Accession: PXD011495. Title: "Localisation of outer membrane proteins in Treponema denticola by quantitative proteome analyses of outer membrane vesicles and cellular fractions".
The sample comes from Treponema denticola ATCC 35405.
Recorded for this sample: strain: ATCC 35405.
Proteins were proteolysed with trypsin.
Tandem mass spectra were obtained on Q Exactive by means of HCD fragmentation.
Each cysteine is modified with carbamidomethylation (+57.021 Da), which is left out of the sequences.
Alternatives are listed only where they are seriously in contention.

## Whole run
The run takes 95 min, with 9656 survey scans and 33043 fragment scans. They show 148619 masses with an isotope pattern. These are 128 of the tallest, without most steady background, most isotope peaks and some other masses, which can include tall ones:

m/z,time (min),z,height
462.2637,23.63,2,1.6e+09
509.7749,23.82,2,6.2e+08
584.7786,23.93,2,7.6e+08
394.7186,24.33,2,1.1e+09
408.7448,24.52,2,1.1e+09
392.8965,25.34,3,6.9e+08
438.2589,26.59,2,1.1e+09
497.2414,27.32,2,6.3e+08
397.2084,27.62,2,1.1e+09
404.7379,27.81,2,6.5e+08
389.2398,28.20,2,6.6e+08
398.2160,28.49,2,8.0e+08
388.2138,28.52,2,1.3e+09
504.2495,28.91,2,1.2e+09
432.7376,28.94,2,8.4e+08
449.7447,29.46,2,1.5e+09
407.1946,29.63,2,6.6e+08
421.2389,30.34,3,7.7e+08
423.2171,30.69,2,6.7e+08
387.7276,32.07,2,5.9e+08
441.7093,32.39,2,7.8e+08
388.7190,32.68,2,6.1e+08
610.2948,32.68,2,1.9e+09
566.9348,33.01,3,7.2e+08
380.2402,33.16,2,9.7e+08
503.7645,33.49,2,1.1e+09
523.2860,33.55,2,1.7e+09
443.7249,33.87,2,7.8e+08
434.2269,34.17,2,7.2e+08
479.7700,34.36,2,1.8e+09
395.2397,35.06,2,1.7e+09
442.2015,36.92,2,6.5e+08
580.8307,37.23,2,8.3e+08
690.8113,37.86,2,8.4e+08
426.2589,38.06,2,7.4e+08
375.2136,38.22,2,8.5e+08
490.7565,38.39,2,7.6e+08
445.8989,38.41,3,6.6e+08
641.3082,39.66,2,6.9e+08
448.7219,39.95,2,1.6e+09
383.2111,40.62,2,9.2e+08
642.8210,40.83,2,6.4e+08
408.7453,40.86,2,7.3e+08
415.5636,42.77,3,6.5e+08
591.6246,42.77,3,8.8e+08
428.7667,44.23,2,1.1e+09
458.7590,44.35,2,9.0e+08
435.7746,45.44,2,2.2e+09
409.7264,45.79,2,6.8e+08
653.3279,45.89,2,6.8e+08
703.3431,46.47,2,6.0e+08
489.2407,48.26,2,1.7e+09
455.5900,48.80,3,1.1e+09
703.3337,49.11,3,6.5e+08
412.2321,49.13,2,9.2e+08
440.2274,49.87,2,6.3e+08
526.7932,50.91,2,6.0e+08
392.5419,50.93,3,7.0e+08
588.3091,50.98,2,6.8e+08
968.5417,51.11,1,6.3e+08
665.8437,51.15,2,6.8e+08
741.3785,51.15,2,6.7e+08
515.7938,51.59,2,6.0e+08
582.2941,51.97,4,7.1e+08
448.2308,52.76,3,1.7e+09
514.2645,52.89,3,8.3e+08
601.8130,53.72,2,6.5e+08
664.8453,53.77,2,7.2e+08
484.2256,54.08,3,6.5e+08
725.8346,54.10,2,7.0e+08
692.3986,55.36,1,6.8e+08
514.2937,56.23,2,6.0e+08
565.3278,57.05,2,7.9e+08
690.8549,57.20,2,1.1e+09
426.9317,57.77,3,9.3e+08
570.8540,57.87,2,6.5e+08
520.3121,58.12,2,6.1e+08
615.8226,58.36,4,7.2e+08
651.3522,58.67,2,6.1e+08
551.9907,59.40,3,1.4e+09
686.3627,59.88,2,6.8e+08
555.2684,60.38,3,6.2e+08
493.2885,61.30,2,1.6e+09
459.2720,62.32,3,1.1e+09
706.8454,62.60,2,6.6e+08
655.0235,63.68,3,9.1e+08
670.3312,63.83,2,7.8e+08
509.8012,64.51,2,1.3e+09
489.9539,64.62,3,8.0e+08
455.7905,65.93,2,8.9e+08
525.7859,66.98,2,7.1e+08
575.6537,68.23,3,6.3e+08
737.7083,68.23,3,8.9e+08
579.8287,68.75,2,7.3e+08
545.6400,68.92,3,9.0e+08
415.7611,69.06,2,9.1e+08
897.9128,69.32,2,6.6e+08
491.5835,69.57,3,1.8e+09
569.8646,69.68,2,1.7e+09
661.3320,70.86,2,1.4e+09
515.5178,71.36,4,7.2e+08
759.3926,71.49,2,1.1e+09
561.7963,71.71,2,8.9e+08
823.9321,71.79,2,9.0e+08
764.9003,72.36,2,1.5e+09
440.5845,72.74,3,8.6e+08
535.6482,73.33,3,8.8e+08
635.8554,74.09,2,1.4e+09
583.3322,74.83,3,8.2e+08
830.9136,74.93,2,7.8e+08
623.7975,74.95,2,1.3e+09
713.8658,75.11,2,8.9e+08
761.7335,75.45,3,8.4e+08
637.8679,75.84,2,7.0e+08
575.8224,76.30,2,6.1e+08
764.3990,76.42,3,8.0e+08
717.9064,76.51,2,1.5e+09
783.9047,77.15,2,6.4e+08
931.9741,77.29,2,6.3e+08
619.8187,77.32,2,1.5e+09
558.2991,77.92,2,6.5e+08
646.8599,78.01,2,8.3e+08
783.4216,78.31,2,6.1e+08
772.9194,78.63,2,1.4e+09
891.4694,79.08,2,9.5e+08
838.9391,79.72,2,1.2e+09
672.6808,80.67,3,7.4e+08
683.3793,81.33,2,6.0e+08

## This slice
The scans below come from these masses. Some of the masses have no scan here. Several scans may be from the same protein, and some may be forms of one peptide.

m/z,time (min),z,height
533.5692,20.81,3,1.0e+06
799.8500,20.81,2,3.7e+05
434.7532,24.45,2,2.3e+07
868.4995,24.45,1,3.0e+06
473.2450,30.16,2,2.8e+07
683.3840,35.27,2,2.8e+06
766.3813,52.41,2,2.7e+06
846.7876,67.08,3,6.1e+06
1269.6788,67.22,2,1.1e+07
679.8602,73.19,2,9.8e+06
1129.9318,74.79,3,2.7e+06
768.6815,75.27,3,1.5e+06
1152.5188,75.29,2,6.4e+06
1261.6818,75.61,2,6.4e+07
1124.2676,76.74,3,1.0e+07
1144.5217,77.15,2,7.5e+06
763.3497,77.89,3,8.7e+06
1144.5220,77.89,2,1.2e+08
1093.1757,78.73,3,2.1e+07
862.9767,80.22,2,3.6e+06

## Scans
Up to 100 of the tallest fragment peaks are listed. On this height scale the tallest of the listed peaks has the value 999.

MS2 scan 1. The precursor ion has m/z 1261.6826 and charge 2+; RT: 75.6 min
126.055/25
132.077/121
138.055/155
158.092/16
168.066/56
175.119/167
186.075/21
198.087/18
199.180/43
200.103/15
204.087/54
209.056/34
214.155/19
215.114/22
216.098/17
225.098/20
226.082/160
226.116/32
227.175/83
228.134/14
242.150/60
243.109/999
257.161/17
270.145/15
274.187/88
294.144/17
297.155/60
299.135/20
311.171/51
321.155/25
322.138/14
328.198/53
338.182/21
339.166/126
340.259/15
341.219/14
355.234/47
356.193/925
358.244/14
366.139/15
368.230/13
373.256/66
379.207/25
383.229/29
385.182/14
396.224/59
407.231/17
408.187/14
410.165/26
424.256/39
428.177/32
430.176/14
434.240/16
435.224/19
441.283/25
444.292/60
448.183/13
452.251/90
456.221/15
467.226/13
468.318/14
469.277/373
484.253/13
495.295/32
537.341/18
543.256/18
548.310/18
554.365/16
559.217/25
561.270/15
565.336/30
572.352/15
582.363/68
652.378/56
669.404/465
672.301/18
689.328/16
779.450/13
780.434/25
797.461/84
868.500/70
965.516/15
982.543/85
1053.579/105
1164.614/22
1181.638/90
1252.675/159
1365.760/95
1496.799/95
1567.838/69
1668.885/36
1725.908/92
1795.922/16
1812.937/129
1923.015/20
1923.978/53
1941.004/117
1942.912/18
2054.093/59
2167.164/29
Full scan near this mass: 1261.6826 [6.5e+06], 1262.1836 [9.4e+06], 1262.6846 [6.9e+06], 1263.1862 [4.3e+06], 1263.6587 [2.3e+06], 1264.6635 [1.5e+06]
Suggested sequence: NQILIQSGTAMLAQANAQPQAVVR
Estimated probability: 99%
Fragment matches: 158.092 (y(1)-NH3), 175.119 (y(1)), 198.087 (int(QS-H2O)), 199.180 (int(IL-CO)), 200.103 (int(AQ)), 214.155 (int(QI-CO)), 215.114 (a(2)), 216.098 (int(QS)), 225.098 (b(2)-H2O), 226.082 (b(2)-NH3), 226.116 (int(QP)), 227.175 (int(IL)), 242.150 (int(QI)), 243.109 (b(2)), 257.161 (y(2)-NH3), 274.187 (y(2)), 297.155 (int(AQP)), 328.198 (a(3)), 338.182 (b(3)-H2O), 339.166 (b(3)-NH3), 340.259 (int(ILI)), 355.234 (int(QIL)), 356.193 (b(3)), 373.256 (y(3)), 385.182 (int(AQAN)), 396.224 (int(PQAV)), 441.283 (a(4)), 444.292 (y(4)), 452.251 (b(4)-NH3), 468.318 (int(QILI)), 469.277 (b(4)), 495.295 (int(PQAVV)), 554.365 (a(5)), 565.336 (b(5)-NH3), 572.352 (y(5)), 582.363 (b(5)), 652.378 (y(6)-NH3), 669.404 (y(6)), 868.500 (y(8)), 965.516 (y(9)-NH3), 982.543 (y(9)), 1053.579 (y(10)), 1164.614 (y(11)-NH3), 1181.638 (y(11)), 1252.675 (y(12)), 1365.760 (y(13)), 1496.799 (y(14)), 1567.838 (y(15)), 1668.885 (y(16)), 1725.908 (b(17)), 1795.922 (y(18)-NH3), 1812.937 (y(18)), 1923.978 (y(19)-NH3), 1941.004 (y(19)), 2054.093 (y(20)), 2167.164 (y(21))

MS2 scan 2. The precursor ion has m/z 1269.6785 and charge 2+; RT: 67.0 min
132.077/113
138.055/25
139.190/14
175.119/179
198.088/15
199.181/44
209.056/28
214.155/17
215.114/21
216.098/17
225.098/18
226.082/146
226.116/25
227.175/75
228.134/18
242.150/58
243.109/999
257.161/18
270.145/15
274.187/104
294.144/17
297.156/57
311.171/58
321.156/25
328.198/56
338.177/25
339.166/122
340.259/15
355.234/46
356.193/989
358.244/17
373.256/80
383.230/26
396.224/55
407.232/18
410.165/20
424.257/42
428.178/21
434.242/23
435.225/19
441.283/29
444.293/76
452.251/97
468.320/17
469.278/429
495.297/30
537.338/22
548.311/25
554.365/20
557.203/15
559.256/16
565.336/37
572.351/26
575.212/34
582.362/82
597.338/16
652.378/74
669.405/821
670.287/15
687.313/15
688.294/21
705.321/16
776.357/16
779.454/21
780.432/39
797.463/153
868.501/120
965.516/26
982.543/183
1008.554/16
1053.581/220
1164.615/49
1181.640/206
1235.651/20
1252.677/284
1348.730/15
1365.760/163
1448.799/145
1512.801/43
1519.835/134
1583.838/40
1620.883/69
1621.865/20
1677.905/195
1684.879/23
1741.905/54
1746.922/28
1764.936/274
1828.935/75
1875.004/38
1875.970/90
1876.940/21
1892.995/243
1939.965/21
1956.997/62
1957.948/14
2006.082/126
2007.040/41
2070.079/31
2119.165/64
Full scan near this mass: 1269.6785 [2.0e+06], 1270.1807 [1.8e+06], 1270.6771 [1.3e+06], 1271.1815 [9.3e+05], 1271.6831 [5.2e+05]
Relative to scan 1, the neutral mass is about 15.99 Da heavier. Shared peaks include that scan's y(5), y(6), y(8), y(9), y(10), y(11), y(12) and y(13). Moved by the same mass: that scan's b(17) to 1741.905, y(14) to 1512.801, y(15) to 1583.838, y(16) to 1684.879, y(18) to 1828.935.
Suggested sequence: NQILIQSGTAM[Oxidation]LAQANAQPQAVVR
Estimated probability: 99%
Fragment matches: 175.119 (y(1)), 198.088 (int(QS-H2O)), 199.181 (int(IL-CO)), 214.155 (int(QI-CO)), 215.114 (a(2)), 216.098 (int(QS)), 225.098 (b(2)-H2O), 226.082 (b(2)-NH3), 227.175 (int(IL)), 242.150 (int(QI)), 243.109 (b(2)), 257.161 (y(2)-NH3), 274.187 (y(2)), 297.156 (int(AQP)), 328.198 (a(3)), 339.166 (b(3)-NH3), 340.259 (int(ILI)), 355.234 (int(QIL)), 356.193 (b(3)), 373.256 (y(3)), 396.224 (int(PQAV)), 441.283 (a(4)), 444.293 (y(4)), 452.251 (b(4)-NH3), 468.320 (int(QILI)), 469.278 (b(4)), 554.365 (a(5)), 565.336 (b(5)-NH3), 572.351 (y(5)), 582.362 (b(5)), 652.378 (y(6)-NH3), 669.405 (y(6)), 780.432 (b(7)-NH3), 868.501 (y(8)), 965.516 (y(9)-NH3), 982.543 (y(9)), 1008.554 (b(10)-H2O), 1053.581 (y(10)), 1164.615 (y(11)-NH3), 1181.640 (y(11)), 1235.651 (y(12)-NH3), 1252.677 (y(12)), 1348.730 (y(13)-NH3), 1365.760 (y(13)), 1448.799 (y(14)-CH4SO), 1512.801 (y(14)), 1519.835 (y(15)-CH4SO), 1583.838 (y(15)), 1620.883 (y(16)-CH4SO), 1677.905 (y(17)-CH4SO), 1684.879 (y(16)), 1741.905 (b(17)), 1764.936 (y(18)-CH4SO), 1828.935 (y(18)), 1892.995 (y(19)-CH4SO), 1939.965 (y(19)-NH3), 1956.997 (y(19)), 2006.082 (y(20)-CH4SO), 2070.079 (y(20)), 2119.165 (y(21)-CH4SO)

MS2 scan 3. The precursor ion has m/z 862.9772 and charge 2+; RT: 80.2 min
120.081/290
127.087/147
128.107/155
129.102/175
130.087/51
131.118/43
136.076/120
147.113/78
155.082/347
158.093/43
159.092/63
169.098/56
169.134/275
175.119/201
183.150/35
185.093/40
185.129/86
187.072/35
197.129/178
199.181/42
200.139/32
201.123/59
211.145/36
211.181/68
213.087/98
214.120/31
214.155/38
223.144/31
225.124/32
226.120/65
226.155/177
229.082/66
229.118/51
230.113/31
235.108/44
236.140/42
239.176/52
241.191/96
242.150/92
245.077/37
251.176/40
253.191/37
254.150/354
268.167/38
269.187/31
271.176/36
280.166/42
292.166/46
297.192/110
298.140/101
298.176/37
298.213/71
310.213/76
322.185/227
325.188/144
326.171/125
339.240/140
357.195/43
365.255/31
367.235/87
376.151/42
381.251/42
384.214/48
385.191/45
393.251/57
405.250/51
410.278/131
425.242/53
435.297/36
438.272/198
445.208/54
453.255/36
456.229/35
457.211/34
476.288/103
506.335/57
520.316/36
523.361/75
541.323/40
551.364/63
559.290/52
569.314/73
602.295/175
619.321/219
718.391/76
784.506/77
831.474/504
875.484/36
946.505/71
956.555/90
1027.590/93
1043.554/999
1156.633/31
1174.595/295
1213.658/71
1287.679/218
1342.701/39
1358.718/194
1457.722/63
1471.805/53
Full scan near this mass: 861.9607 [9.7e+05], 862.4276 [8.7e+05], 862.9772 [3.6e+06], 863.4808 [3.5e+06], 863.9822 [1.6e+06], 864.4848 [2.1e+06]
Suggested sequence: GPVIALMPDIVPAEFR
Estimated probability: 99%
Fragment matches: 120.081 (immonium F), 127.087 (a(2)), 155.082 (b(2)), 158.093 (y(1)-NH3), 169.098 (int(PA)), 169.134 (int(PV-CO)), 175.119 (y(1)), 185.093 (int(PD-CO)), 185.129 (int(IA)), 197.129 (int(PV)), 201.123 (int(DI-CO)), 213.087 (int(PD)), 226.155 (a(3)), 229.118 (int(DI)), 236.140 (b(3)-H2O), 254.150 (b(3)), 268.167 (int(VPA)), 298.140 (int(PAE)), 298.213 (int(IAL)), 310.213 (int(PVI)), 322.185 (y(2)), 326.171 (int(PDI)), 339.240 (a(4)), 367.235 (b(4)), 381.251 (int(PVIA)), 410.278 (a(5)), 425.242 (int(PDIV)), 438.272 (b(5)), 445.208 (int(PAEF)), 457.211 (int(LMPD)), 602.295 (y(5)-NH3), 619.321 (y(5)), 718.391 (y(6)), 831.474 (y(7)), 946.505 (y(8)), 1043.554 (y(9)), 1174.595 (y(10)), 1287.679 (y(11)), 1358.718 (y(12)), 1471.805 (y(13))

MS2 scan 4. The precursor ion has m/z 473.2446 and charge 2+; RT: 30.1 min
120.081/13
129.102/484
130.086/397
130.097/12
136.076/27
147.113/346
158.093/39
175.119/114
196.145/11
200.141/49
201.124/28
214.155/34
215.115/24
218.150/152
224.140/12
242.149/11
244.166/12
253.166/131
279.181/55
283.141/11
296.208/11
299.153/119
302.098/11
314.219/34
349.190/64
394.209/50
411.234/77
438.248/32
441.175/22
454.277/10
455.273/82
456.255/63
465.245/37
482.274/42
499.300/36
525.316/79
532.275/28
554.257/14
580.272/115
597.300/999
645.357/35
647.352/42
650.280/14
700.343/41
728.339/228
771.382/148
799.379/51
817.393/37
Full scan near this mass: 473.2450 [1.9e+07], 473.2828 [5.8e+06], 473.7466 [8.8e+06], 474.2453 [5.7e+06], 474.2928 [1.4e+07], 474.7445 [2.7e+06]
Suggested sequence: [Delta:H(2)C(2)]-IRDADMAK
Estimated probability: 90%
Fragment matches: 129.102 (y(1)-H2O), 130.086 (y(1)-NH3), 147.113 (y(1)), 200.141 (y(2)-H2O), 201.124 (y(2)-NH3), 218.150 (y(2)), 279.181 (b(2)-NH3), 296.208 (b(2)), 299.153 (b(5)++), 302.098 (int(DAD)), 349.190 (y(3)), 394.209 (b(3)-NH3), 411.234 (b(3)), 454.277 (a(4)), 465.245 (b(4)-NH3), 482.274 (b(4)), 580.272 (b(5)-NH3), 597.300 (b(5)), 650.280 (y(6)), 700.343 (a(6)), 728.339 (b(6)), 771.382 (a(7)), 799.379 (b(7))

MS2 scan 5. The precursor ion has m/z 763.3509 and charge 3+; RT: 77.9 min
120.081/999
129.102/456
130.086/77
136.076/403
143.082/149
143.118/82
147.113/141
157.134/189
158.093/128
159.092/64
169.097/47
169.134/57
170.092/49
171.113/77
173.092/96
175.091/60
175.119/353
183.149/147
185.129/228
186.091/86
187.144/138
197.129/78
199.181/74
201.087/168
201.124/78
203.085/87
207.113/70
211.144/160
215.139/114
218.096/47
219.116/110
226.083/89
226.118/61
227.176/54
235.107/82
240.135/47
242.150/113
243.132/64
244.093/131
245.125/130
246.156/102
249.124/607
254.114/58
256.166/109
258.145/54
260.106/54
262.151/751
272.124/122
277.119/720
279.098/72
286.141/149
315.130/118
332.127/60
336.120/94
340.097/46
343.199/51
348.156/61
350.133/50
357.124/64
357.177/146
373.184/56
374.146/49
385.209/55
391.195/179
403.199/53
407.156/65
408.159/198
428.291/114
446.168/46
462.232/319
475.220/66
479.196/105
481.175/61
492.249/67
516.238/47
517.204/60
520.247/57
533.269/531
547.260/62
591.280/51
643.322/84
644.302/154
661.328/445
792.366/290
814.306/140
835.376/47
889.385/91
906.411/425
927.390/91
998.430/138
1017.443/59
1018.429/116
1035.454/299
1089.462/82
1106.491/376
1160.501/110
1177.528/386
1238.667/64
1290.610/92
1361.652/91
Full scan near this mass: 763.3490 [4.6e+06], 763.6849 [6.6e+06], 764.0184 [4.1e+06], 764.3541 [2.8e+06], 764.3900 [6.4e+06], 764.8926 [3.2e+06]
Suggested sequence: FEMAYDGIAIAAENMQAAESR
Estimated probability: 99%
Fragment matches: 120.081 (immonium F), 136.076 (immonium Y), 143.082 (int(AA)), 143.118 (int(GI-CO)), 157.134 (int(IA-CO)), 158.093 (y(1)-NH3), 171.113 (int(GI)), 173.092 (int(AE-CO)), 175.091 (int(MA-CO)), 175.119 (y(1)), 185.129 (int(IA)), 201.087 (int(AE)), 203.085 (int(MA)), 207.113 (int(AY-CO)), 226.083 (int(EN-H2O)), 235.107 (int(AY)), 242.150 (int(GIA)), 244.093 (int(EN)), 245.125 (y(2)-NH3), 249.124 (a(2)), 254.114 (int(AAE-H2O)), 256.166 (int(AIA)), 260.106 (int(MQ)), 262.151 (y(2)), 272.124 (int(AAE)), 277.119 (b(2)), 279.098 (int(YD)), 286.141 (int(DGI)), 315.130 (int(AEN)), 332.127 (int(EMA)), 336.120 (int(YDG)), 350.133 (int(AYD)), 357.177 (int(DGIA)), 373.184 (y(3)-H2O), 385.209 (int(IAAE)), 391.195 (y(3)), 407.156 (int(AYDG)), 408.159 (b(3)), 446.168 (int(AENM)), 462.232 (y(4)), 479.196 (b(4)), 481.175 (int(MAYD)), 516.238 (y(5)-NH3), 533.269 (y(5)), 643.322 (y(6)-H2O), 644.302 (y(6)-NH3), 661.328 (y(6)), 792.366 (y(7)), 814.306 (b(7)), 889.385 (y(8)-NH3), 906.411 (y(8)), 927.390 (b(8)), 998.430 (b(9)), 1017.443 (y(9)-H2O), 1018.429 (y(9)-NH3), 1035.454 (y(9)), 1089.462 (y(10)-NH3), 1106.491 (y(10)), 1160.501 (y(11)-NH3), 1177.528 (y(11)), 1290.610 (y(12)), 1361.652 (y(13))

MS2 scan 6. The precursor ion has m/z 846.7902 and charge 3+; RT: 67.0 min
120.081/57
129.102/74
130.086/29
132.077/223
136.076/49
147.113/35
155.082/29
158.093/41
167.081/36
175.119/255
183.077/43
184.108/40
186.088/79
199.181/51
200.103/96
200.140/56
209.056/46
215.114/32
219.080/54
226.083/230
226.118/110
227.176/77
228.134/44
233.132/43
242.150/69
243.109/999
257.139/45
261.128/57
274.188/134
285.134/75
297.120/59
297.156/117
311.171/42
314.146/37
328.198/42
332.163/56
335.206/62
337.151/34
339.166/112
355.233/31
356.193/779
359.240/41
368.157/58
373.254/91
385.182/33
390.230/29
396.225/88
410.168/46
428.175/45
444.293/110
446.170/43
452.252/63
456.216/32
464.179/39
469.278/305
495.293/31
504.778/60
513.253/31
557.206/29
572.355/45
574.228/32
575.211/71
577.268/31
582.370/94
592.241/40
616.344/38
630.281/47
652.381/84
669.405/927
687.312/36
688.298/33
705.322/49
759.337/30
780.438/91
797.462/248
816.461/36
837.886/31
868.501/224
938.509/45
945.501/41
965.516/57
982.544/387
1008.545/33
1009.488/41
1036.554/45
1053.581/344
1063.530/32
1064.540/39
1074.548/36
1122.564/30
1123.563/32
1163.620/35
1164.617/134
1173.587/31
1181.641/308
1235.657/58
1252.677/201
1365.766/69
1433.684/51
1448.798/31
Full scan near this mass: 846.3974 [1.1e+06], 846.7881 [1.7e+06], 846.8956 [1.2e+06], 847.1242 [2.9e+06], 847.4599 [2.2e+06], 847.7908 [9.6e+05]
Same neutral mass as scan 2, at another charge and at about the same time. The peaks in common include scan 2's y(5), y(6), y(8), y(9), y(10), y(11), y(12) and y(13).
Suggested sequence: NQILIQSGTAM[Oxidation]LAQANAQPQAVVR
Estimated probability: 99%
Fragment matches: 158.093 (y(1)-NH3), 175.119 (y(1)), 186.088 (int(AN)), 199.181 (int(IL-CO)), 200.103 (int(AQ)), 215.114 (a(2)), 219.080 (int(AM[Oxidation])), 226.083 (b(2)-NH3), 226.118 (int(QP)), 227.176 (int(IL)), 233.132 (int(M[Oxidation]L-CO)), 242.150 (int(QI)), 243.109 (b(2)), 261.128 (int(M[Oxidation]L)), 274.188 (y(2)), 297.156 (int(AQP)), 314.146 (int(QAN)), 328.198 (a(3)), 332.163 (int(AM[Oxidation]L)), 335.206 (y(6)++), 339.166 (b(3)-NH3), 355.233 (int(QIL)), 356.193 (b(3)), 373.254 (y(3)), 385.182 (int(AQAN)), 396.225 (int(PQAV)), 444.293 (y(4)), 452.252 (b(4)-NH3), 469.278 (b(4)), 495.293 (int(PQAVV)), 572.355 (y(5)), 652.381 (y(6)-NH3), 669.405 (y(6)), 868.501 (y(8)), 965.516 (y(9)-NH3), 982.544 (y(9)), 1008.545 (b(10)-H2O), 1036.554 (y(10)-NH3), 1053.581 (y(10)), 1164.617 (y(11)-NH3), 1173.587 (b(11)), 1181.641 (y(11)), 1235.657 (y(12)-NH3), 1252.677 (y(12)), 1365.766 (y(13)), 1448.798 (y(14)-CH4SO)

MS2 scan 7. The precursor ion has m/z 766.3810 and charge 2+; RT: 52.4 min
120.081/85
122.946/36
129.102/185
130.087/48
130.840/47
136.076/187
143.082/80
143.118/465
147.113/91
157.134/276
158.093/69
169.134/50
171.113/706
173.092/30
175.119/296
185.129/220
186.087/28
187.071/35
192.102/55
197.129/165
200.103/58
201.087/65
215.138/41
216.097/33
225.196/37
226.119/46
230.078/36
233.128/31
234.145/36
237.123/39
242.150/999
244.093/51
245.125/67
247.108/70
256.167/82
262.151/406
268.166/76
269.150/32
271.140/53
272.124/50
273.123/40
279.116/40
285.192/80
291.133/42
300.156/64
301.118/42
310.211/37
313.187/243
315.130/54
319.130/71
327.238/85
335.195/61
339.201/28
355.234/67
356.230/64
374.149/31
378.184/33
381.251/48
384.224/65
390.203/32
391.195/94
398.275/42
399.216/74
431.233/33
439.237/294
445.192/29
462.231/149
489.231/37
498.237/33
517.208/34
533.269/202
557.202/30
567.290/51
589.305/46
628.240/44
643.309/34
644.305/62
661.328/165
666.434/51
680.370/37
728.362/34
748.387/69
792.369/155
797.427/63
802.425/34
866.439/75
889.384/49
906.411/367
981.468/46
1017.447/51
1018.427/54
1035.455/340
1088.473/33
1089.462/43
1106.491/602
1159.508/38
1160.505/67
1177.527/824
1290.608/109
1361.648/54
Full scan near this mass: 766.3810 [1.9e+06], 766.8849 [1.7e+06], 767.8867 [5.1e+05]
Relative to scan 5, this peptide measures about 756.28 Da lighter. Shared peaks include that scan's y(6), y(7), y(8), y(9), y(10), y(11), y(12) and y(13). Moved by the same mass: scan 5's b(9) to 242.150 (b(3) here).
Suggested sequence: GIAIAAENMQAAESR
Estimated probability: 99%
Fragment matches: 143.082 (int(AA)), 143.118 (a(2)), 157.134 (int(IA-CO)), 158.093 (y(1)-NH3), 171.113 (b(2)), 173.092 (int(AE-CO)), 175.119 (y(1)), 185.129 (int(IA)), 200.103 (int(QA)), 201.087 (int(AE)), 216.097 (int(EN-CO)), 242.150 (b(3)), 244.093 (int(EN)), 245.125 (y(2)-NH3), 256.167 (int(AIA)), 262.151 (y(2)), 271.140 (int(QAA)), 272.124 (int(AAE)), 315.130 (int(AEN)), 327.238 (a(4)), 355.234 (b(4)), 374.149 (int(NMQ)), 391.195 (y(3)), 445.192 (y(8)-NH3++), 462.231 (y(4)), 533.269 (y(5)), 644.305 (y(6)-NH3), 661.328 (y(6)), 792.369 (y(7)), 889.384 (y(8)-NH3), 906.411 (y(8)), 1017.447 (y(9)-H2O), 1018.427 (y(9)-NH3), 1035.455 (y(9)), 1088.473 (y(10)-H2O), 1089.462 (y(10)-NH3), 1106.491 (y(10)), 1159.508 (y(11)-H2O), 1160.505 (y(11)-NH3), 1177.527 (y(11)), 1290.608 (y(12)), 1361.648 (y(13))

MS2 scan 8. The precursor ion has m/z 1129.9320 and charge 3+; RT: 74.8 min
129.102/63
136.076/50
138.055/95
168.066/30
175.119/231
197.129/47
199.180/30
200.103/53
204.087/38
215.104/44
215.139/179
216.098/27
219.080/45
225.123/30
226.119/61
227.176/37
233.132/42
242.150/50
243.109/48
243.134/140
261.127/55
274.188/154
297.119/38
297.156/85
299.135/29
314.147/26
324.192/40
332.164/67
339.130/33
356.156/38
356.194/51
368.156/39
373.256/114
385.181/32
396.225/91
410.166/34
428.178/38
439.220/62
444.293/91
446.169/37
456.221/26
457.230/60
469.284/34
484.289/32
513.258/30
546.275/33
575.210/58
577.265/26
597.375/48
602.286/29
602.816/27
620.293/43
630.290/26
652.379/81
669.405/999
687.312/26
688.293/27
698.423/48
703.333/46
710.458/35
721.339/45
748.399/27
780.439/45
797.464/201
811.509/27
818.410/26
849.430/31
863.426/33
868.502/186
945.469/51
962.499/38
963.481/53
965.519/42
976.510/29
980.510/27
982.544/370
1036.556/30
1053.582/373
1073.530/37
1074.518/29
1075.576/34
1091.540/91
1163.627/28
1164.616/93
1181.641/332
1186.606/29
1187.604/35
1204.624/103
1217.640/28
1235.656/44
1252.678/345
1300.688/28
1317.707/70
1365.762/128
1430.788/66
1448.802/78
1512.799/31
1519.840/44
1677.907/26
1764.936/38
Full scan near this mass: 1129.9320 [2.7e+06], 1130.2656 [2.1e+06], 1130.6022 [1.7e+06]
Suggested sequence: EIVDYTKNQILIQSGTAM[Oxidation]LAQANAQPQAVVR selected as M+1
Estimated probability: 98%
Fragment matches: 136.076 (immonium Y), 175.119 (y(1)), 199.180 (int(IL-CO)), 200.103 (int(AQ)), 215.104 (int(VD)), 215.139 (a(2)), 216.098 (int(QS)), 219.080 (int(AM[Oxidation])), 225.123 (b(2)-H2O), 226.119 (int(QP)), 227.176 (int(IL)), 233.132 (int(M[Oxidation]L-CO)), 242.150 (int(QI)), 243.109 (int(NQ)), 243.134 (b(2)), 261.127 (int(M[Oxidation]L)), 274.188 (y(2)), 297.156 (int(AQP)), 314.147 (int(QAN)), 324.192 (b(3)-H2O), 332.164 (int(AM[Oxidation]L)), 356.194 (int(NQI)), 373.256 (y(3)), 385.181 (int(AQAN)), 396.225 (int(PQAV)), 439.220 (b(4)-H2O), 444.293 (y(4)), 457.230 (b(4)), 484.289 (int(KNQI)), 546.275 (b(9)++), 602.286 (b(5)-H2O), 602.816 (b(10)++), 620.293 (b(5)), 652.379 (y(6)-NH3), 669.405 (y(6)), 703.333 (b(6)-H2O), 721.339 (b(6)), 780.439 (y(7)-NH3), 797.464 (y(7)), 849.430 (b(7)), 868.502 (y(8)), 945.469 (b(8)-H2O), 963.481 (b(8)), 965.519 (y(9)-NH3), 982.544 (y(9)), 1036.556 (y(10)-NH3), 1053.582 (y(10)), 1073.530 (b(9)-H2O), 1074.518 (b(9)-NH3), 1091.540 (b(9)), 1164.616 (y(11)-NH3), 1181.641 (y(11)), 1186.606 (b(10)-H2O), 1187.604 (b(10)-NH3), 1204.624 (b(10)), 1235.656 (y(12)-NH3), 1252.678 (y(12)), 1300.688 (b(11)-NH3), 1317.707 (b(11)), 1365.762 (y(13)), 1430.788 (b(12)), 1448.802 (y(14)-CH4SO), 1512.799 (y(14)), 1519.840 (y(15)-CH4SO), 1677.907 (y(17)-CH4SO), 1764.936 (y(18)-CH4SO)

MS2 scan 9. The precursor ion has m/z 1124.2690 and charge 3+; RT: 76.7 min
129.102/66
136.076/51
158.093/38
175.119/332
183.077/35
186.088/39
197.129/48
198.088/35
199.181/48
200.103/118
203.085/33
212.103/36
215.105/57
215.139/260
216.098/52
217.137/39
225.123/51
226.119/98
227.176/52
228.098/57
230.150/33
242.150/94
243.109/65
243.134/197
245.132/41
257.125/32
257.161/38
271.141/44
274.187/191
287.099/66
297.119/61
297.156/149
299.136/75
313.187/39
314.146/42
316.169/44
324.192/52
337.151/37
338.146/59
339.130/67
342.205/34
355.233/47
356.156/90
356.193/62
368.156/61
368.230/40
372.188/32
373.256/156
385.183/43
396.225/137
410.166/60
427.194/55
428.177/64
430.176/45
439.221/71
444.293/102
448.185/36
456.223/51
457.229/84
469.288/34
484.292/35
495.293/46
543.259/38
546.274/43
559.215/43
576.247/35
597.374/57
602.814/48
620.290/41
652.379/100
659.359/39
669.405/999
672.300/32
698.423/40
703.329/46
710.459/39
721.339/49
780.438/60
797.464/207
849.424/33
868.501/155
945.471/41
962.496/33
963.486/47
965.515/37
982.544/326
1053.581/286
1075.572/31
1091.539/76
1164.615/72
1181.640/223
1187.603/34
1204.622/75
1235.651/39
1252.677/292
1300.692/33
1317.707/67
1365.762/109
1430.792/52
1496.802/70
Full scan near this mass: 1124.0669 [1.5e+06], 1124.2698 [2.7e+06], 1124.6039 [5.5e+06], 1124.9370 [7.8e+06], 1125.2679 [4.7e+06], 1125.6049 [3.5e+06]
Relative to scan 1, the neutral mass is about 848.43 Da heavier. Recurring here: that scan's y(6), y(8), y(9), y(10), y(11), y(12), y(13) and y(14). Moved by the same mass: scan 1's b(2) to 1091.539 (b(9) here), b(3) to 1204.622 (b(10) here), b(4) to 1317.707 (b(11) here), b(5) to 1430.792 (b(12) here).
Suggested sequence: EIVDYTKNQILIQSGTAMLAQANAQPQAVVR
Estimated probability: 99%
Fragment matches: 136.076 (immonium Y), 158.093 (y(1)-NH3), 175.119 (y(1)), 186.088 (int(AN)), 198.088 (int(QS-H2O)), 199.181 (int(IL-CO)), 200.103 (int(AQ)), 203.085 (int(AM)), 215.105 (int(VD)), 215.139 (a(2)), 216.098 (int(QS)), 217.137 (int(ML-CO)), 225.123 (b(2)-H2O), 226.119 (int(QP)), 227.176 (int(IL)), 230.150 (int(TK)), 242.150 (int(QI)), 243.109 (int(NQ)), 243.134 (b(2)), 245.132 (int(ML)), 257.125 (int(ANA)), 257.161 (y(2)-NH3), 271.141 (int(AQA)), 274.187 (y(2)), 297.156 (int(AQP)), 313.187 (int(LAQ)), 314.146 (int(QAN)), 316.169 (int(AML)), 324.192 (b(3)-H2O), 342.205 (b(3)), 355.233 (int(QIL)), 356.193 (int(NQI)), 373.256 (y(3)), 385.183 (int(AQAN)), 396.225 (int(PQAV)), 439.221 (b(4)-H2O), 444.293 (y(4)), 457.229 (b(4)), 495.293 (int(PQAVV)), 546.274 (b(9)++), 602.814 (b(10)++), 620.290 (b(5)), 652.379 (y(6)-NH3), 659.359 (b(11)++), 669.405 (y(6)), 703.329 (b(6)-H2O), 721.339 (b(6)), 780.438 (y(7)-NH3), 797.464 (y(7)), 868.501 (y(8)), 945.471 (b(8)-H2O), 962.496 (y(19)-NH3++), 963.486 (b(8)), 965.515 (y(9)-NH3), 982.544 (y(9)), 1053.581 (y(10)), 1075.572 (y(21)-NH3++), 1091.539 (b(9)), 1164.615 (y(11)-NH3), 1181.640 (y(11)), 1187.603 (b(10)-NH3), 1204.622 (b(10)), 1235.651 (y(12)-NH3), 1252.677 (y(12)), 1317.707 (b(11)), 1365.762 (y(13)), 1430.792 (b(12)), 1496.802 (y(14))

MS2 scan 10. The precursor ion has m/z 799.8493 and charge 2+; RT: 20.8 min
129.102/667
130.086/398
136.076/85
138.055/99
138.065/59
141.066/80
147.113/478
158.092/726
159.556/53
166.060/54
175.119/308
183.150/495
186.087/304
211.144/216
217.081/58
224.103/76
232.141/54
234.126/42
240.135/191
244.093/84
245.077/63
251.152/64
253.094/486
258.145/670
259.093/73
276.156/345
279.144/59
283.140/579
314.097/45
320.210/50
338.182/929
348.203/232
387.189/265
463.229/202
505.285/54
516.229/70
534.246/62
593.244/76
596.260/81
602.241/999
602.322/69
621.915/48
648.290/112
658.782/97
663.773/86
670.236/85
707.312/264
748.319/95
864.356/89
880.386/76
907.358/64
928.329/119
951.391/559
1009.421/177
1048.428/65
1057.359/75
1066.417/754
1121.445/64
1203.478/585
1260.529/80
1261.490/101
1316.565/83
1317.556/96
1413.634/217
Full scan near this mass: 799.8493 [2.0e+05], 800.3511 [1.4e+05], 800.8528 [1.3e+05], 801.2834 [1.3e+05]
Suggested sequence: NAPLHDSSENEEEK
Estimated probability: 99%
Fragment matches: 129.102 (y(1)-H2O), 130.086 (y(1)-NH3), 147.113 (y(1)), 158.092 (a(2)), 183.150 (int(PL-CO)), 186.087 (b(2)), 211.144 (int(PL)), 217.081 (int(SE)), 244.093 (int(EN)), 251.152 (int(LH)), 253.094 (int(HD)), 258.145 (y(2)-H2O), 259.093 (int(EE)), 276.156 (y(2)), 283.140 (b(3)), 348.203 (int(PLH)), 387.189 (y(3)-H2O), 463.229 (int(PLHD)), 516.229 (y(4)-H2O), 534.246 (y(4)), 593.244 (y(10)-H2O++), 602.241 (y(10)++), 648.290 (y(5)), 658.782 (y(11)++), 707.312 (y(12)++), 864.356 (y(7)), 951.391 (y(8)), 1048.428 (b(10)-NH3), 1066.417 (y(9)), 1203.478 (y(10)), 1316.565 (y(11)), 1413.634 (y(12))

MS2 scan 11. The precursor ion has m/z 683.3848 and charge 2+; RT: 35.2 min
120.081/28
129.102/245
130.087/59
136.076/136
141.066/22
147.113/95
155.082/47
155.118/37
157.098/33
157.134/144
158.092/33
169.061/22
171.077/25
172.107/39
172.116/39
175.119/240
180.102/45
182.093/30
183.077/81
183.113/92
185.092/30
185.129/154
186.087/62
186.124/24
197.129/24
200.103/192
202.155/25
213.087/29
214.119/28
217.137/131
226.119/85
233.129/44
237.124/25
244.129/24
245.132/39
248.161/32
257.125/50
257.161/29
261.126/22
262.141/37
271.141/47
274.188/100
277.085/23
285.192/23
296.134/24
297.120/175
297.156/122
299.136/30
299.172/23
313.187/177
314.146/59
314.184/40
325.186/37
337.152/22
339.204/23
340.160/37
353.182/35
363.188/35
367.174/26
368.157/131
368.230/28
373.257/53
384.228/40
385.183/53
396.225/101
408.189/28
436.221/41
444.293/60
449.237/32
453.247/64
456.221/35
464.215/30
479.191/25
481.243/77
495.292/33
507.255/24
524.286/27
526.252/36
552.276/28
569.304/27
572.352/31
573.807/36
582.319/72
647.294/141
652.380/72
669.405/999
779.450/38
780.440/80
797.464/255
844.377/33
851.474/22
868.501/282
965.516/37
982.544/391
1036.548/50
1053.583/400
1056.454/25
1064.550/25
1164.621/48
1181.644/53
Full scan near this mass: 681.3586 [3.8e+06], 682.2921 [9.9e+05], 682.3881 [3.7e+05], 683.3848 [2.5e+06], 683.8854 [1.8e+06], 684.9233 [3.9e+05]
Relative to scan 1, the neutral mass is about 1156.60 Da lighter. Shared peaks include that scan's y(3), y(4), y(5), y(6), y(8), y(9), y(10) and y(11). Shifted by that mass: scan 1's b(17) to 569.304 (b(6) here).
Suggested sequence: LAQANAQPQAVVR
Estimated probability: 99%
Fragment matches: 157.134 (a(2)), 158.092 (y(1)-NH3), 172.107 (int(AQ-CO)), 175.119 (y(1)), 185.129 (b(2)), 186.087 (int(AN)), 200.103 (int(AQ)), 226.119 (int(QP)), 257.125 (int(ANA)), 257.161 (y(2)-NH3), 271.141 (int(AQA)), 274.188 (y(2)), 285.192 (a(3)), 297.156 (int(AQP)), 299.172 (int(QAV)), 313.187 (b(3)), 314.146 (int(QAN)), 373.257 (y(3)), 384.228 (b(4)), 385.183 (int(AQAN)), 396.225 (int(PQAV)), 444.293 (y(4)), 481.243 (b(5)-NH3), 495.292 (int(PQAVV)), 552.276 (b(6)-NH3), 569.304 (b(6)), 572.352 (y(5)), 652.380 (y(6)-NH3), 669.405 (y(6)), 780.440 (y(7)-NH3), 797.464 (y(7)), 851.474 (y(8)-NH3), 868.501 (y(8)), 965.516 (y(9)-NH3), 982.544 (y(9)), 1036.548 (y(10)-NH3), 1053.583 (y(10)), 1164.621 (y(11)-NH3), 1181.644 (y(11))

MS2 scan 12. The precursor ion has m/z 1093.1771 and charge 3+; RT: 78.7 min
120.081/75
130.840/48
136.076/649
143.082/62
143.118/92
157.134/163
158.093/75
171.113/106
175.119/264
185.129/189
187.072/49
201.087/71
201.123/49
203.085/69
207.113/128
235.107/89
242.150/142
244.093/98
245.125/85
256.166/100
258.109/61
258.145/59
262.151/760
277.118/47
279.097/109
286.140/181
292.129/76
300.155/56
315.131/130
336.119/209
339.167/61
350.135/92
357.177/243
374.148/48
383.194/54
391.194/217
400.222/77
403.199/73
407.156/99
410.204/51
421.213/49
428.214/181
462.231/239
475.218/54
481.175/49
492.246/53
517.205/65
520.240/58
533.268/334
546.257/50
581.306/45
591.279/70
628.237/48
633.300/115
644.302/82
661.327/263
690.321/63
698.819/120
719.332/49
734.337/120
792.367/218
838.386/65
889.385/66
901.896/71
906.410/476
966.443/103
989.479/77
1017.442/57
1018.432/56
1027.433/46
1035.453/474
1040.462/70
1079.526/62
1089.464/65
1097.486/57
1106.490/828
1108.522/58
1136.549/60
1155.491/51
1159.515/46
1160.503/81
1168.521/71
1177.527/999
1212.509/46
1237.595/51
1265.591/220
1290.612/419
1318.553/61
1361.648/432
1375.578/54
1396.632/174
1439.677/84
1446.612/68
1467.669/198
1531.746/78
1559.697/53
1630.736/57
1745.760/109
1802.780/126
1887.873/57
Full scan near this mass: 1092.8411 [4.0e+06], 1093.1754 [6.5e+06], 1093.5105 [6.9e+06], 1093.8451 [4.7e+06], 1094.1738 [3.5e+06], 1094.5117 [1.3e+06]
Suggested sequence: ADLGAYQNRFEMAYDGIAIAAENMQAAESR selected as M+1
Estimated probability: 99%
Fragment matches: 120.081 (immonium F), 136.076 (immonium Y), 143.082 (int(AA)), 143.118 (int(LG-CO)), 157.134 (int(IA-CO)), 158.093 (y(1)-NH3), 171.113 (int(LG)), 175.119 (y(1)), 185.129 (int(IA)), 187.072 (b(2)), 201.087 (int(AE)), 203.085 (int(MA)), 207.113 (int(AY-CO)), 235.107 (int(AY)), 242.150 (int(LGA)), 244.093 (int(EN)), 245.125 (y(2)-NH3), 256.166 (int(AIA)), 262.151 (y(2)), 277.118 (int(FE)), 279.097 (int(YD)), 286.140 (int(DLG)), 292.129 (int(YQ)), 300.155 (b(3)), 315.131 (int(AEN)), 336.119 (int(YDG)), 339.167 (b(4)-H2O), 350.135 (int(AYD)), 357.177 (b(4)), 374.148 (int(NMQ)), 391.194 (y(3)), 400.222 (a(5)), 407.156 (int(AYDG)), 410.204 (b(5)-H2O), 428.214 (b(5)), 462.231 (y(4)), 481.175 (int(MAYD)), 533.268 (y(5)), 591.279 (b(6)), 633.300 (b(11)++), 644.302 (y(6)-NH3), 661.327 (y(6)), 698.819 (b(12)++), 719.332 (b(7)), 734.337 (b(13)++), 792.367 (y(7)), 889.385 (y(8)-NH3), 901.896 (b(16)++), 906.410 (y(8)), 989.479 (b(9)), 1017.442 (y(9)-H2O), 1018.432 (y(9)-NH3), 1035.453 (y(9)), 1089.464 (y(10)-NH3), 1106.490 (y(10)), 1136.549 (b(10)), 1159.515 (y(11)-H2O), 1160.503 (y(11)-NH3), 1177.527 (y(11)), 1237.595 (a(11)), 1265.591 (b(11)), 1290.612 (y(12)), 1361.648 (y(13)), 1396.632 (b(12)), 1439.677 (a(13)), 1467.669 (b(13)), 1531.746 (y(15)), 1630.736 (b(14)), 1745.760 (b(15)), 1802.780 (b(16))

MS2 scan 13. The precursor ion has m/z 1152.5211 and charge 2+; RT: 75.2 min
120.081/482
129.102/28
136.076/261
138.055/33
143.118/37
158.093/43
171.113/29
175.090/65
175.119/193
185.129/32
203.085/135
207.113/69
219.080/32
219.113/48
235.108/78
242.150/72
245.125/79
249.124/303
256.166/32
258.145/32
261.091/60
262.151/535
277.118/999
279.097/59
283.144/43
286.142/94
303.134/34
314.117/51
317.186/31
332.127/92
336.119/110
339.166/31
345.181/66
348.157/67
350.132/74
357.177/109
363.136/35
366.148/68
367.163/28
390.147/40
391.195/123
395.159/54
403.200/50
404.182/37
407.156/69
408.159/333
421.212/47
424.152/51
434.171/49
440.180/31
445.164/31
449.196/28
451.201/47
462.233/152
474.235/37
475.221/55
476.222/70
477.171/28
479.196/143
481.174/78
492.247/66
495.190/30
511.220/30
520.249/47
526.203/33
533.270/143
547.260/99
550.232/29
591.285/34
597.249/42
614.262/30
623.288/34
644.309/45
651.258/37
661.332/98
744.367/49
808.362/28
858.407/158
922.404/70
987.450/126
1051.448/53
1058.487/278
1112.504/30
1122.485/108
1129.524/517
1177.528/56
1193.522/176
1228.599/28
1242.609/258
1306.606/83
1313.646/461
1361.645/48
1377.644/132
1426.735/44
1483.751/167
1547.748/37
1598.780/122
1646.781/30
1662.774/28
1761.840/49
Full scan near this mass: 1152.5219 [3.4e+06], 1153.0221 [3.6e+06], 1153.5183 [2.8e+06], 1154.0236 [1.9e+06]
Compared with scan 5, the neutral mass is about 16.00 Da heavier. The peaks in common include scan 5's b(3), b(4), y(1), y(2), y(3), y(4), y(5) and y(6). Moved by the same mass: that scan's y(7) to 808.362, y(8) to 922.404, y(9) to 1051.448, y(10) to 1122.485, y(11) to 1193.522.
Suggested sequence: FEMAYDGIAIAAENM[Oxidation]QAAESR
Estimated probability: 99%
Fragment matches: 120.081 (immonium F), 136.076 (immonium Y), 143.118 (int(GI-CO)), 158.093 (y(1)-NH3), 171.113 (int(GI)), 175.090 (int(MA-CO)), 175.119 (y(1)), 185.129 (int(IA)), 203.085 (int(MA)), 207.113 (int(AY-CO)), 235.108 (int(AY)), 242.150 (int(GIA)), 245.125 (y(2)-NH3), 249.124 (a(2)), 256.166 (int(AIA)), 261.091 (int(EM)), 262.151 (y(2)), 277.118 (b(2)), 279.097 (int(YD)), 286.142 (int(DGI)), 314.117 (int(EMA-H2O)), 332.127 (int(EMA)), 336.119 (int(YDG)), 350.132 (int(AYD)), 357.177 (int(DGIA)), 366.148 (int(MAY)), 390.147 (b(3)-H2O), 391.195 (y(3)), 407.156 (int(AYDG)), 408.159 (b(3)), 451.201 (a(4)), 462.233 (y(4)), 479.196 (b(4)), 481.174 (int(MAYD)), 495.190 (int(EMAY)), 533.270 (y(5)), 661.332 (y(6)), 744.367 (y(7)-CH4SO), 808.362 (y(7)), 858.407 (y(8)-CH4SO), 922.404 (y(8)), 987.450 (y(9)-CH4SO), 1051.448 (y(9)), 1058.487 (y(10)-CH4SO), 1122.485 (y(10)), 1129.524 (y(11)-CH4SO), 1193.522 (y(11)), 1242.609 (y(12)-CH4SO), 1306.606 (y(12)), 1313.646 (y(13)-CH4SO), 1377.644 (y(13)), 1426.735 (y(14)-CH4SO), 1483.751 (y(15)-CH4SO), 1547.748 (y(15)), 1598.780 (y(16)-CH4SO), 1662.774 (y(16)), 1761.840 (y(17)-CH4SO)

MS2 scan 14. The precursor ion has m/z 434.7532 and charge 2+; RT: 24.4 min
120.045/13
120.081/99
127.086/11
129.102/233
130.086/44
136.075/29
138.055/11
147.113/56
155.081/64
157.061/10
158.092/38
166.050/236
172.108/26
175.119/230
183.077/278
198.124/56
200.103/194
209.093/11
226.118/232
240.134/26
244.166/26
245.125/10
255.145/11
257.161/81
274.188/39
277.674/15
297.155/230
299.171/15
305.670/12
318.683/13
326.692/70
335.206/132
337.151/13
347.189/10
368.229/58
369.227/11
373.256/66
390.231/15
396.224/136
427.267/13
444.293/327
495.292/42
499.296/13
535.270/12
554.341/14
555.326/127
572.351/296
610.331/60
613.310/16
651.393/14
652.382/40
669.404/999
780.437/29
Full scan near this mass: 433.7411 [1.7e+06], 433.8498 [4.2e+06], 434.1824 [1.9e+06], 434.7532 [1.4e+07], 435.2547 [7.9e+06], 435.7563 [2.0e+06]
Relative to scan 11, this peptide measures about 497.26 Da lighter. Recurring here: that scan's y(1), y(2), y(3), y(4), y(5) and y(6).
Suggested sequence: AQPQAVVR
Estimated probability: 99%
Fragment matches: 158.092 (y(1)-NH3), 172.108 (a(2)), 175.119 (y(1)), 183.077 (b(2)-NH3), 198.124 (int(QP-CO)), 200.103 (b(2)), 226.118 (int(QP)), 257.161 (y(2)-NH3), 274.188 (y(2)), 297.155 (b(3)), 299.171 (int(QAV)), 326.692 (y(6)-NH3++), 335.206 (y(6)++), 373.256 (y(3)), 396.224 (int(PQAV)), 427.267 (y(4)-NH3), 444.293 (y(4)), 495.292 (int(PQAVV)), 555.326 (y(5)-NH3), 572.351 (y(5)), 652.382 (y(6)-NH3), 669.404 (y(6)), 780.437 (y(7)-NH3)

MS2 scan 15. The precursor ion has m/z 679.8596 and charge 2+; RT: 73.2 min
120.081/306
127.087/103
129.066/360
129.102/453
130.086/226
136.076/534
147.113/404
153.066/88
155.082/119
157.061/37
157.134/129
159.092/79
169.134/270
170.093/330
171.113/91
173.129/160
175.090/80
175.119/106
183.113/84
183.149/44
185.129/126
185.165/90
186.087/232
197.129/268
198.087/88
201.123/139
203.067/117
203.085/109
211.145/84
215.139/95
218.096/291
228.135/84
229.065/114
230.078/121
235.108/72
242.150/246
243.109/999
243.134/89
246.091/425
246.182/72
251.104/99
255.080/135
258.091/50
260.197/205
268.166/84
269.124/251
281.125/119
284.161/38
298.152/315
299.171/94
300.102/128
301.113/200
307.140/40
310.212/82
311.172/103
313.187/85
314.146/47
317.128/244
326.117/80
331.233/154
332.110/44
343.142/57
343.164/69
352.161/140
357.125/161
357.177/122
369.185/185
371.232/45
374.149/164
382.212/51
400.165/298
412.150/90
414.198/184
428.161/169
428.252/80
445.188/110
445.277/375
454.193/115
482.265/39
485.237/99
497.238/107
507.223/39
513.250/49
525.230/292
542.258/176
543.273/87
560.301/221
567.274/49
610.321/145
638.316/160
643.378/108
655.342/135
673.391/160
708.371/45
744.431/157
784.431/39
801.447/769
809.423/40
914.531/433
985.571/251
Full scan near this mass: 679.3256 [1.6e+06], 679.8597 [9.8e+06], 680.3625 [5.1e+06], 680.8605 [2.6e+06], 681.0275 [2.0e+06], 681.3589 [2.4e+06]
Suggested sequence: GANMALGALDNALK
Estimated probability: 99%
Fragment matches: 129.066 (b(2)), 129.102 (y(1)-H2O), 130.086 (y(1)-NH3), 147.113 (y(1)), 242.150 (int(ALG)), 243.109 (b(3)), 260.197 (y(2)), 299.171 (int(NAL)), 301.113 (int(DNA)), 313.187 (int(ALGA)), 317.128 (int(ANM)), 331.233 (y(3)), 343.164 (int(LDN)), 357.125 (b(4)-NH3), 357.177 (int(GALD)), 374.149 (b(4)), 414.198 (int(ALDN)), 428.161 (b(5)-NH3), 428.252 (y(4)-NH3), 445.188 (b(5)), 445.277 (y(4)), 543.273 (y(5)-NH3), 560.301 (y(5)), 673.391 (y(6)), 744.431 (y(7)), 801.447 (y(8)), 914.531 (y(9)), 985.571 (y(10))

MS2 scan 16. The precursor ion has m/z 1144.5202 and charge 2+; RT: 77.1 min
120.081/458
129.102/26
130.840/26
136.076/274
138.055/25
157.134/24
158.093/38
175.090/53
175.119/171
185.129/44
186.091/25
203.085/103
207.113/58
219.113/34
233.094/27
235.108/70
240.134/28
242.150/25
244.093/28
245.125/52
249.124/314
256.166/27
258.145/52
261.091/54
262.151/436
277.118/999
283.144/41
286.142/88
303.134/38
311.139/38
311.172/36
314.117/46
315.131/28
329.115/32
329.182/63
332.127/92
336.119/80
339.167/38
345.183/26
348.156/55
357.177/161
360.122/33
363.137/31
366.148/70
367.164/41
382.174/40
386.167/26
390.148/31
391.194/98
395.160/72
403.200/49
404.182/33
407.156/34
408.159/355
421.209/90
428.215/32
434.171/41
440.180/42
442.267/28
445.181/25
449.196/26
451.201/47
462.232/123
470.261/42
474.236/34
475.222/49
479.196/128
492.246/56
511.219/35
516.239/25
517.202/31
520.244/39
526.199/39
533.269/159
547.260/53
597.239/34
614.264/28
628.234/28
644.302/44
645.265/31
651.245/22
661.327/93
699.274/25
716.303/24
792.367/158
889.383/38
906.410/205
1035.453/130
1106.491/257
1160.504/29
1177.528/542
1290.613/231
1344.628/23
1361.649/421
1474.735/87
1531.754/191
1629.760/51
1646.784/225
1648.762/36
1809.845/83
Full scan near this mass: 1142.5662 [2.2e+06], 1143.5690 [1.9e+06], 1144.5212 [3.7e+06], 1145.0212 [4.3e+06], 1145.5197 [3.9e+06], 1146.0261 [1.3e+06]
The same neutral mass as scan 5, at another charge. The peaks in common include that scan's y(6), y(7), y(8), y(9), y(10), y(11), y(12) and y(13).
Suggested sequence: FEMAYDGIAIAAENMQAAESR
Estimated probability: 99%
Fragment matches: 120.081 (immonium F), 136.076 (immonium Y), 157.134 (int(IA-CO)), 158.093 (y(1)-NH3), 175.090 (int(MA-CO)), 175.119 (y(1)), 185.129 (int(IA)), 203.085 (int(MA)), 207.113 (int(AY-CO)), 233.094 (int(EM-CO)), 235.108 (int(AY)), 242.150 (int(GIA)), 244.093 (int(EN)), 245.125 (y(2)-NH3), 249.124 (a(2)), 256.166 (int(AIA)), 261.091 (int(EM)), 262.151 (y(2)), 277.118 (b(2)), 286.142 (int(DGI)), 314.117 (int(EMA-H2O)), 315.131 (int(AEN)), 332.127 (int(EMA)), 336.119 (int(YDG)), 357.177 (int(DGIA)), 366.148 (int(MAY)), 386.167 (int(AAEN)), 390.148 (b(3)-H2O), 391.194 (y(3)), 407.156 (int(AYDG)), 408.159 (b(3)), 451.201 (a(4)), 462.232 (y(4)), 479.196 (b(4)), 516.239 (y(5)-NH3), 533.269 (y(5)), 644.302 (y(6)-NH3), 661.327 (y(6)), 792.367 (y(7)), 889.383 (y(8)-NH3), 906.410 (y(8)), 1035.453 (y(9)), 1106.491 (y(10)), 1160.504 (y(11)-NH3), 1177.528 (y(11)), 1290.613 (y(12)), 1344.628 (y(13)-NH3), 1361.649 (y(13)), 1474.735 (y(14)), 1531.754 (y(15)), 1629.760 (y(16)-NH3), 1646.784 (y(16)), 1809.845 (y(17))

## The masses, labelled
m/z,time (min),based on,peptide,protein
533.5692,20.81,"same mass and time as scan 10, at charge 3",NAPLHDSSENEEEK,"Transporter, putative (Q73PK1)"
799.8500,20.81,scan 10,NAPLHDSSENEEEK,"Transporter, putative (Q73PK1)"
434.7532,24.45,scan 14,AQPQAVVR,Flagellin (Q73MN3)
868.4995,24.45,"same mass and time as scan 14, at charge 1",AQPQAVVR,Flagellin (Q73MN3)
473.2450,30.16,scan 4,[Delta:H(2)C(2)]-IRDADMAK,Flagellin (Q73MN3)
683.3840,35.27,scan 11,LAQANAQPQAVVR,Flagellin (Q73MN3)
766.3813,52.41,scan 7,GIAIAAENMQAAESR,Flagellin (Q73MN3)
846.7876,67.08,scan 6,NQILIQSGTAM[Oxidation]LAQANAQPQAVVR,Flagellin (Q73MN3)
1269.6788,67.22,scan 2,NQILIQSGTAM[Oxidation]LAQANAQPQAVVR,Flagellin (Q73MN3)
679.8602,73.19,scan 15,GANMALGALDNALK,Flagellin (Q73MN3)
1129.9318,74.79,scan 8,EIVDYTKNQILIQSGTAM[Oxidation]LAQANAQPQAVVR selected as M+1,Flagellin (Q73MN3)
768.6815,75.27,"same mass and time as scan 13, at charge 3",FEMAYDGIAIAAENM[Oxidation]QAAESR,Flagellin (Q73MN3)
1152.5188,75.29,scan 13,FEMAYDGIAIAAENM[Oxidation]QAAESR,Flagellin (Q73MN3)
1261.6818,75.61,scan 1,NQILIQSGTAMLAQANAQPQAVVR,Flagellin (Q73MN3)
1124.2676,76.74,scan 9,EIVDYTKNQILIQSGTAMLAQANAQPQAVVR,Flagellin (Q73MN3)
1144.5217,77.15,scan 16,FEMAYDGIAIAAENMQAAESR,Flagellin (Q73MN3)
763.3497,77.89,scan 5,FEMAYDGIAIAAENMQAAESR,Flagellin (Q73MN3)
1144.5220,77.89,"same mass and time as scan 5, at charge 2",FEMAYDGIAIAAENMQAAESR,Flagellin (Q73MN3)
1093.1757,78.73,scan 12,ADLGAYQNRFEMAYDGIAIAAENMQAAESR selected as M+1,Flagellin (Q73MN3)
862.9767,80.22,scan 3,GPVIALMPDIVPAEFR,"Transporter, putative (Q73PK1)"

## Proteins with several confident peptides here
- Scans 1, 2, 4, 5, 6, 7, 8, 9, 11, 12, 13, 14, 15 and 16: 9 peptides of Flagellin (TDE_1475, Q73MN3). These scans cover residues 194-207 and 214-282 of its 285 residues.
- Scans 3 and 10: 2 peptides of Transporter, putative (TDE_0798, Q73PK1). These scans cover residues 126-141 and 207-220 of its 442 residues.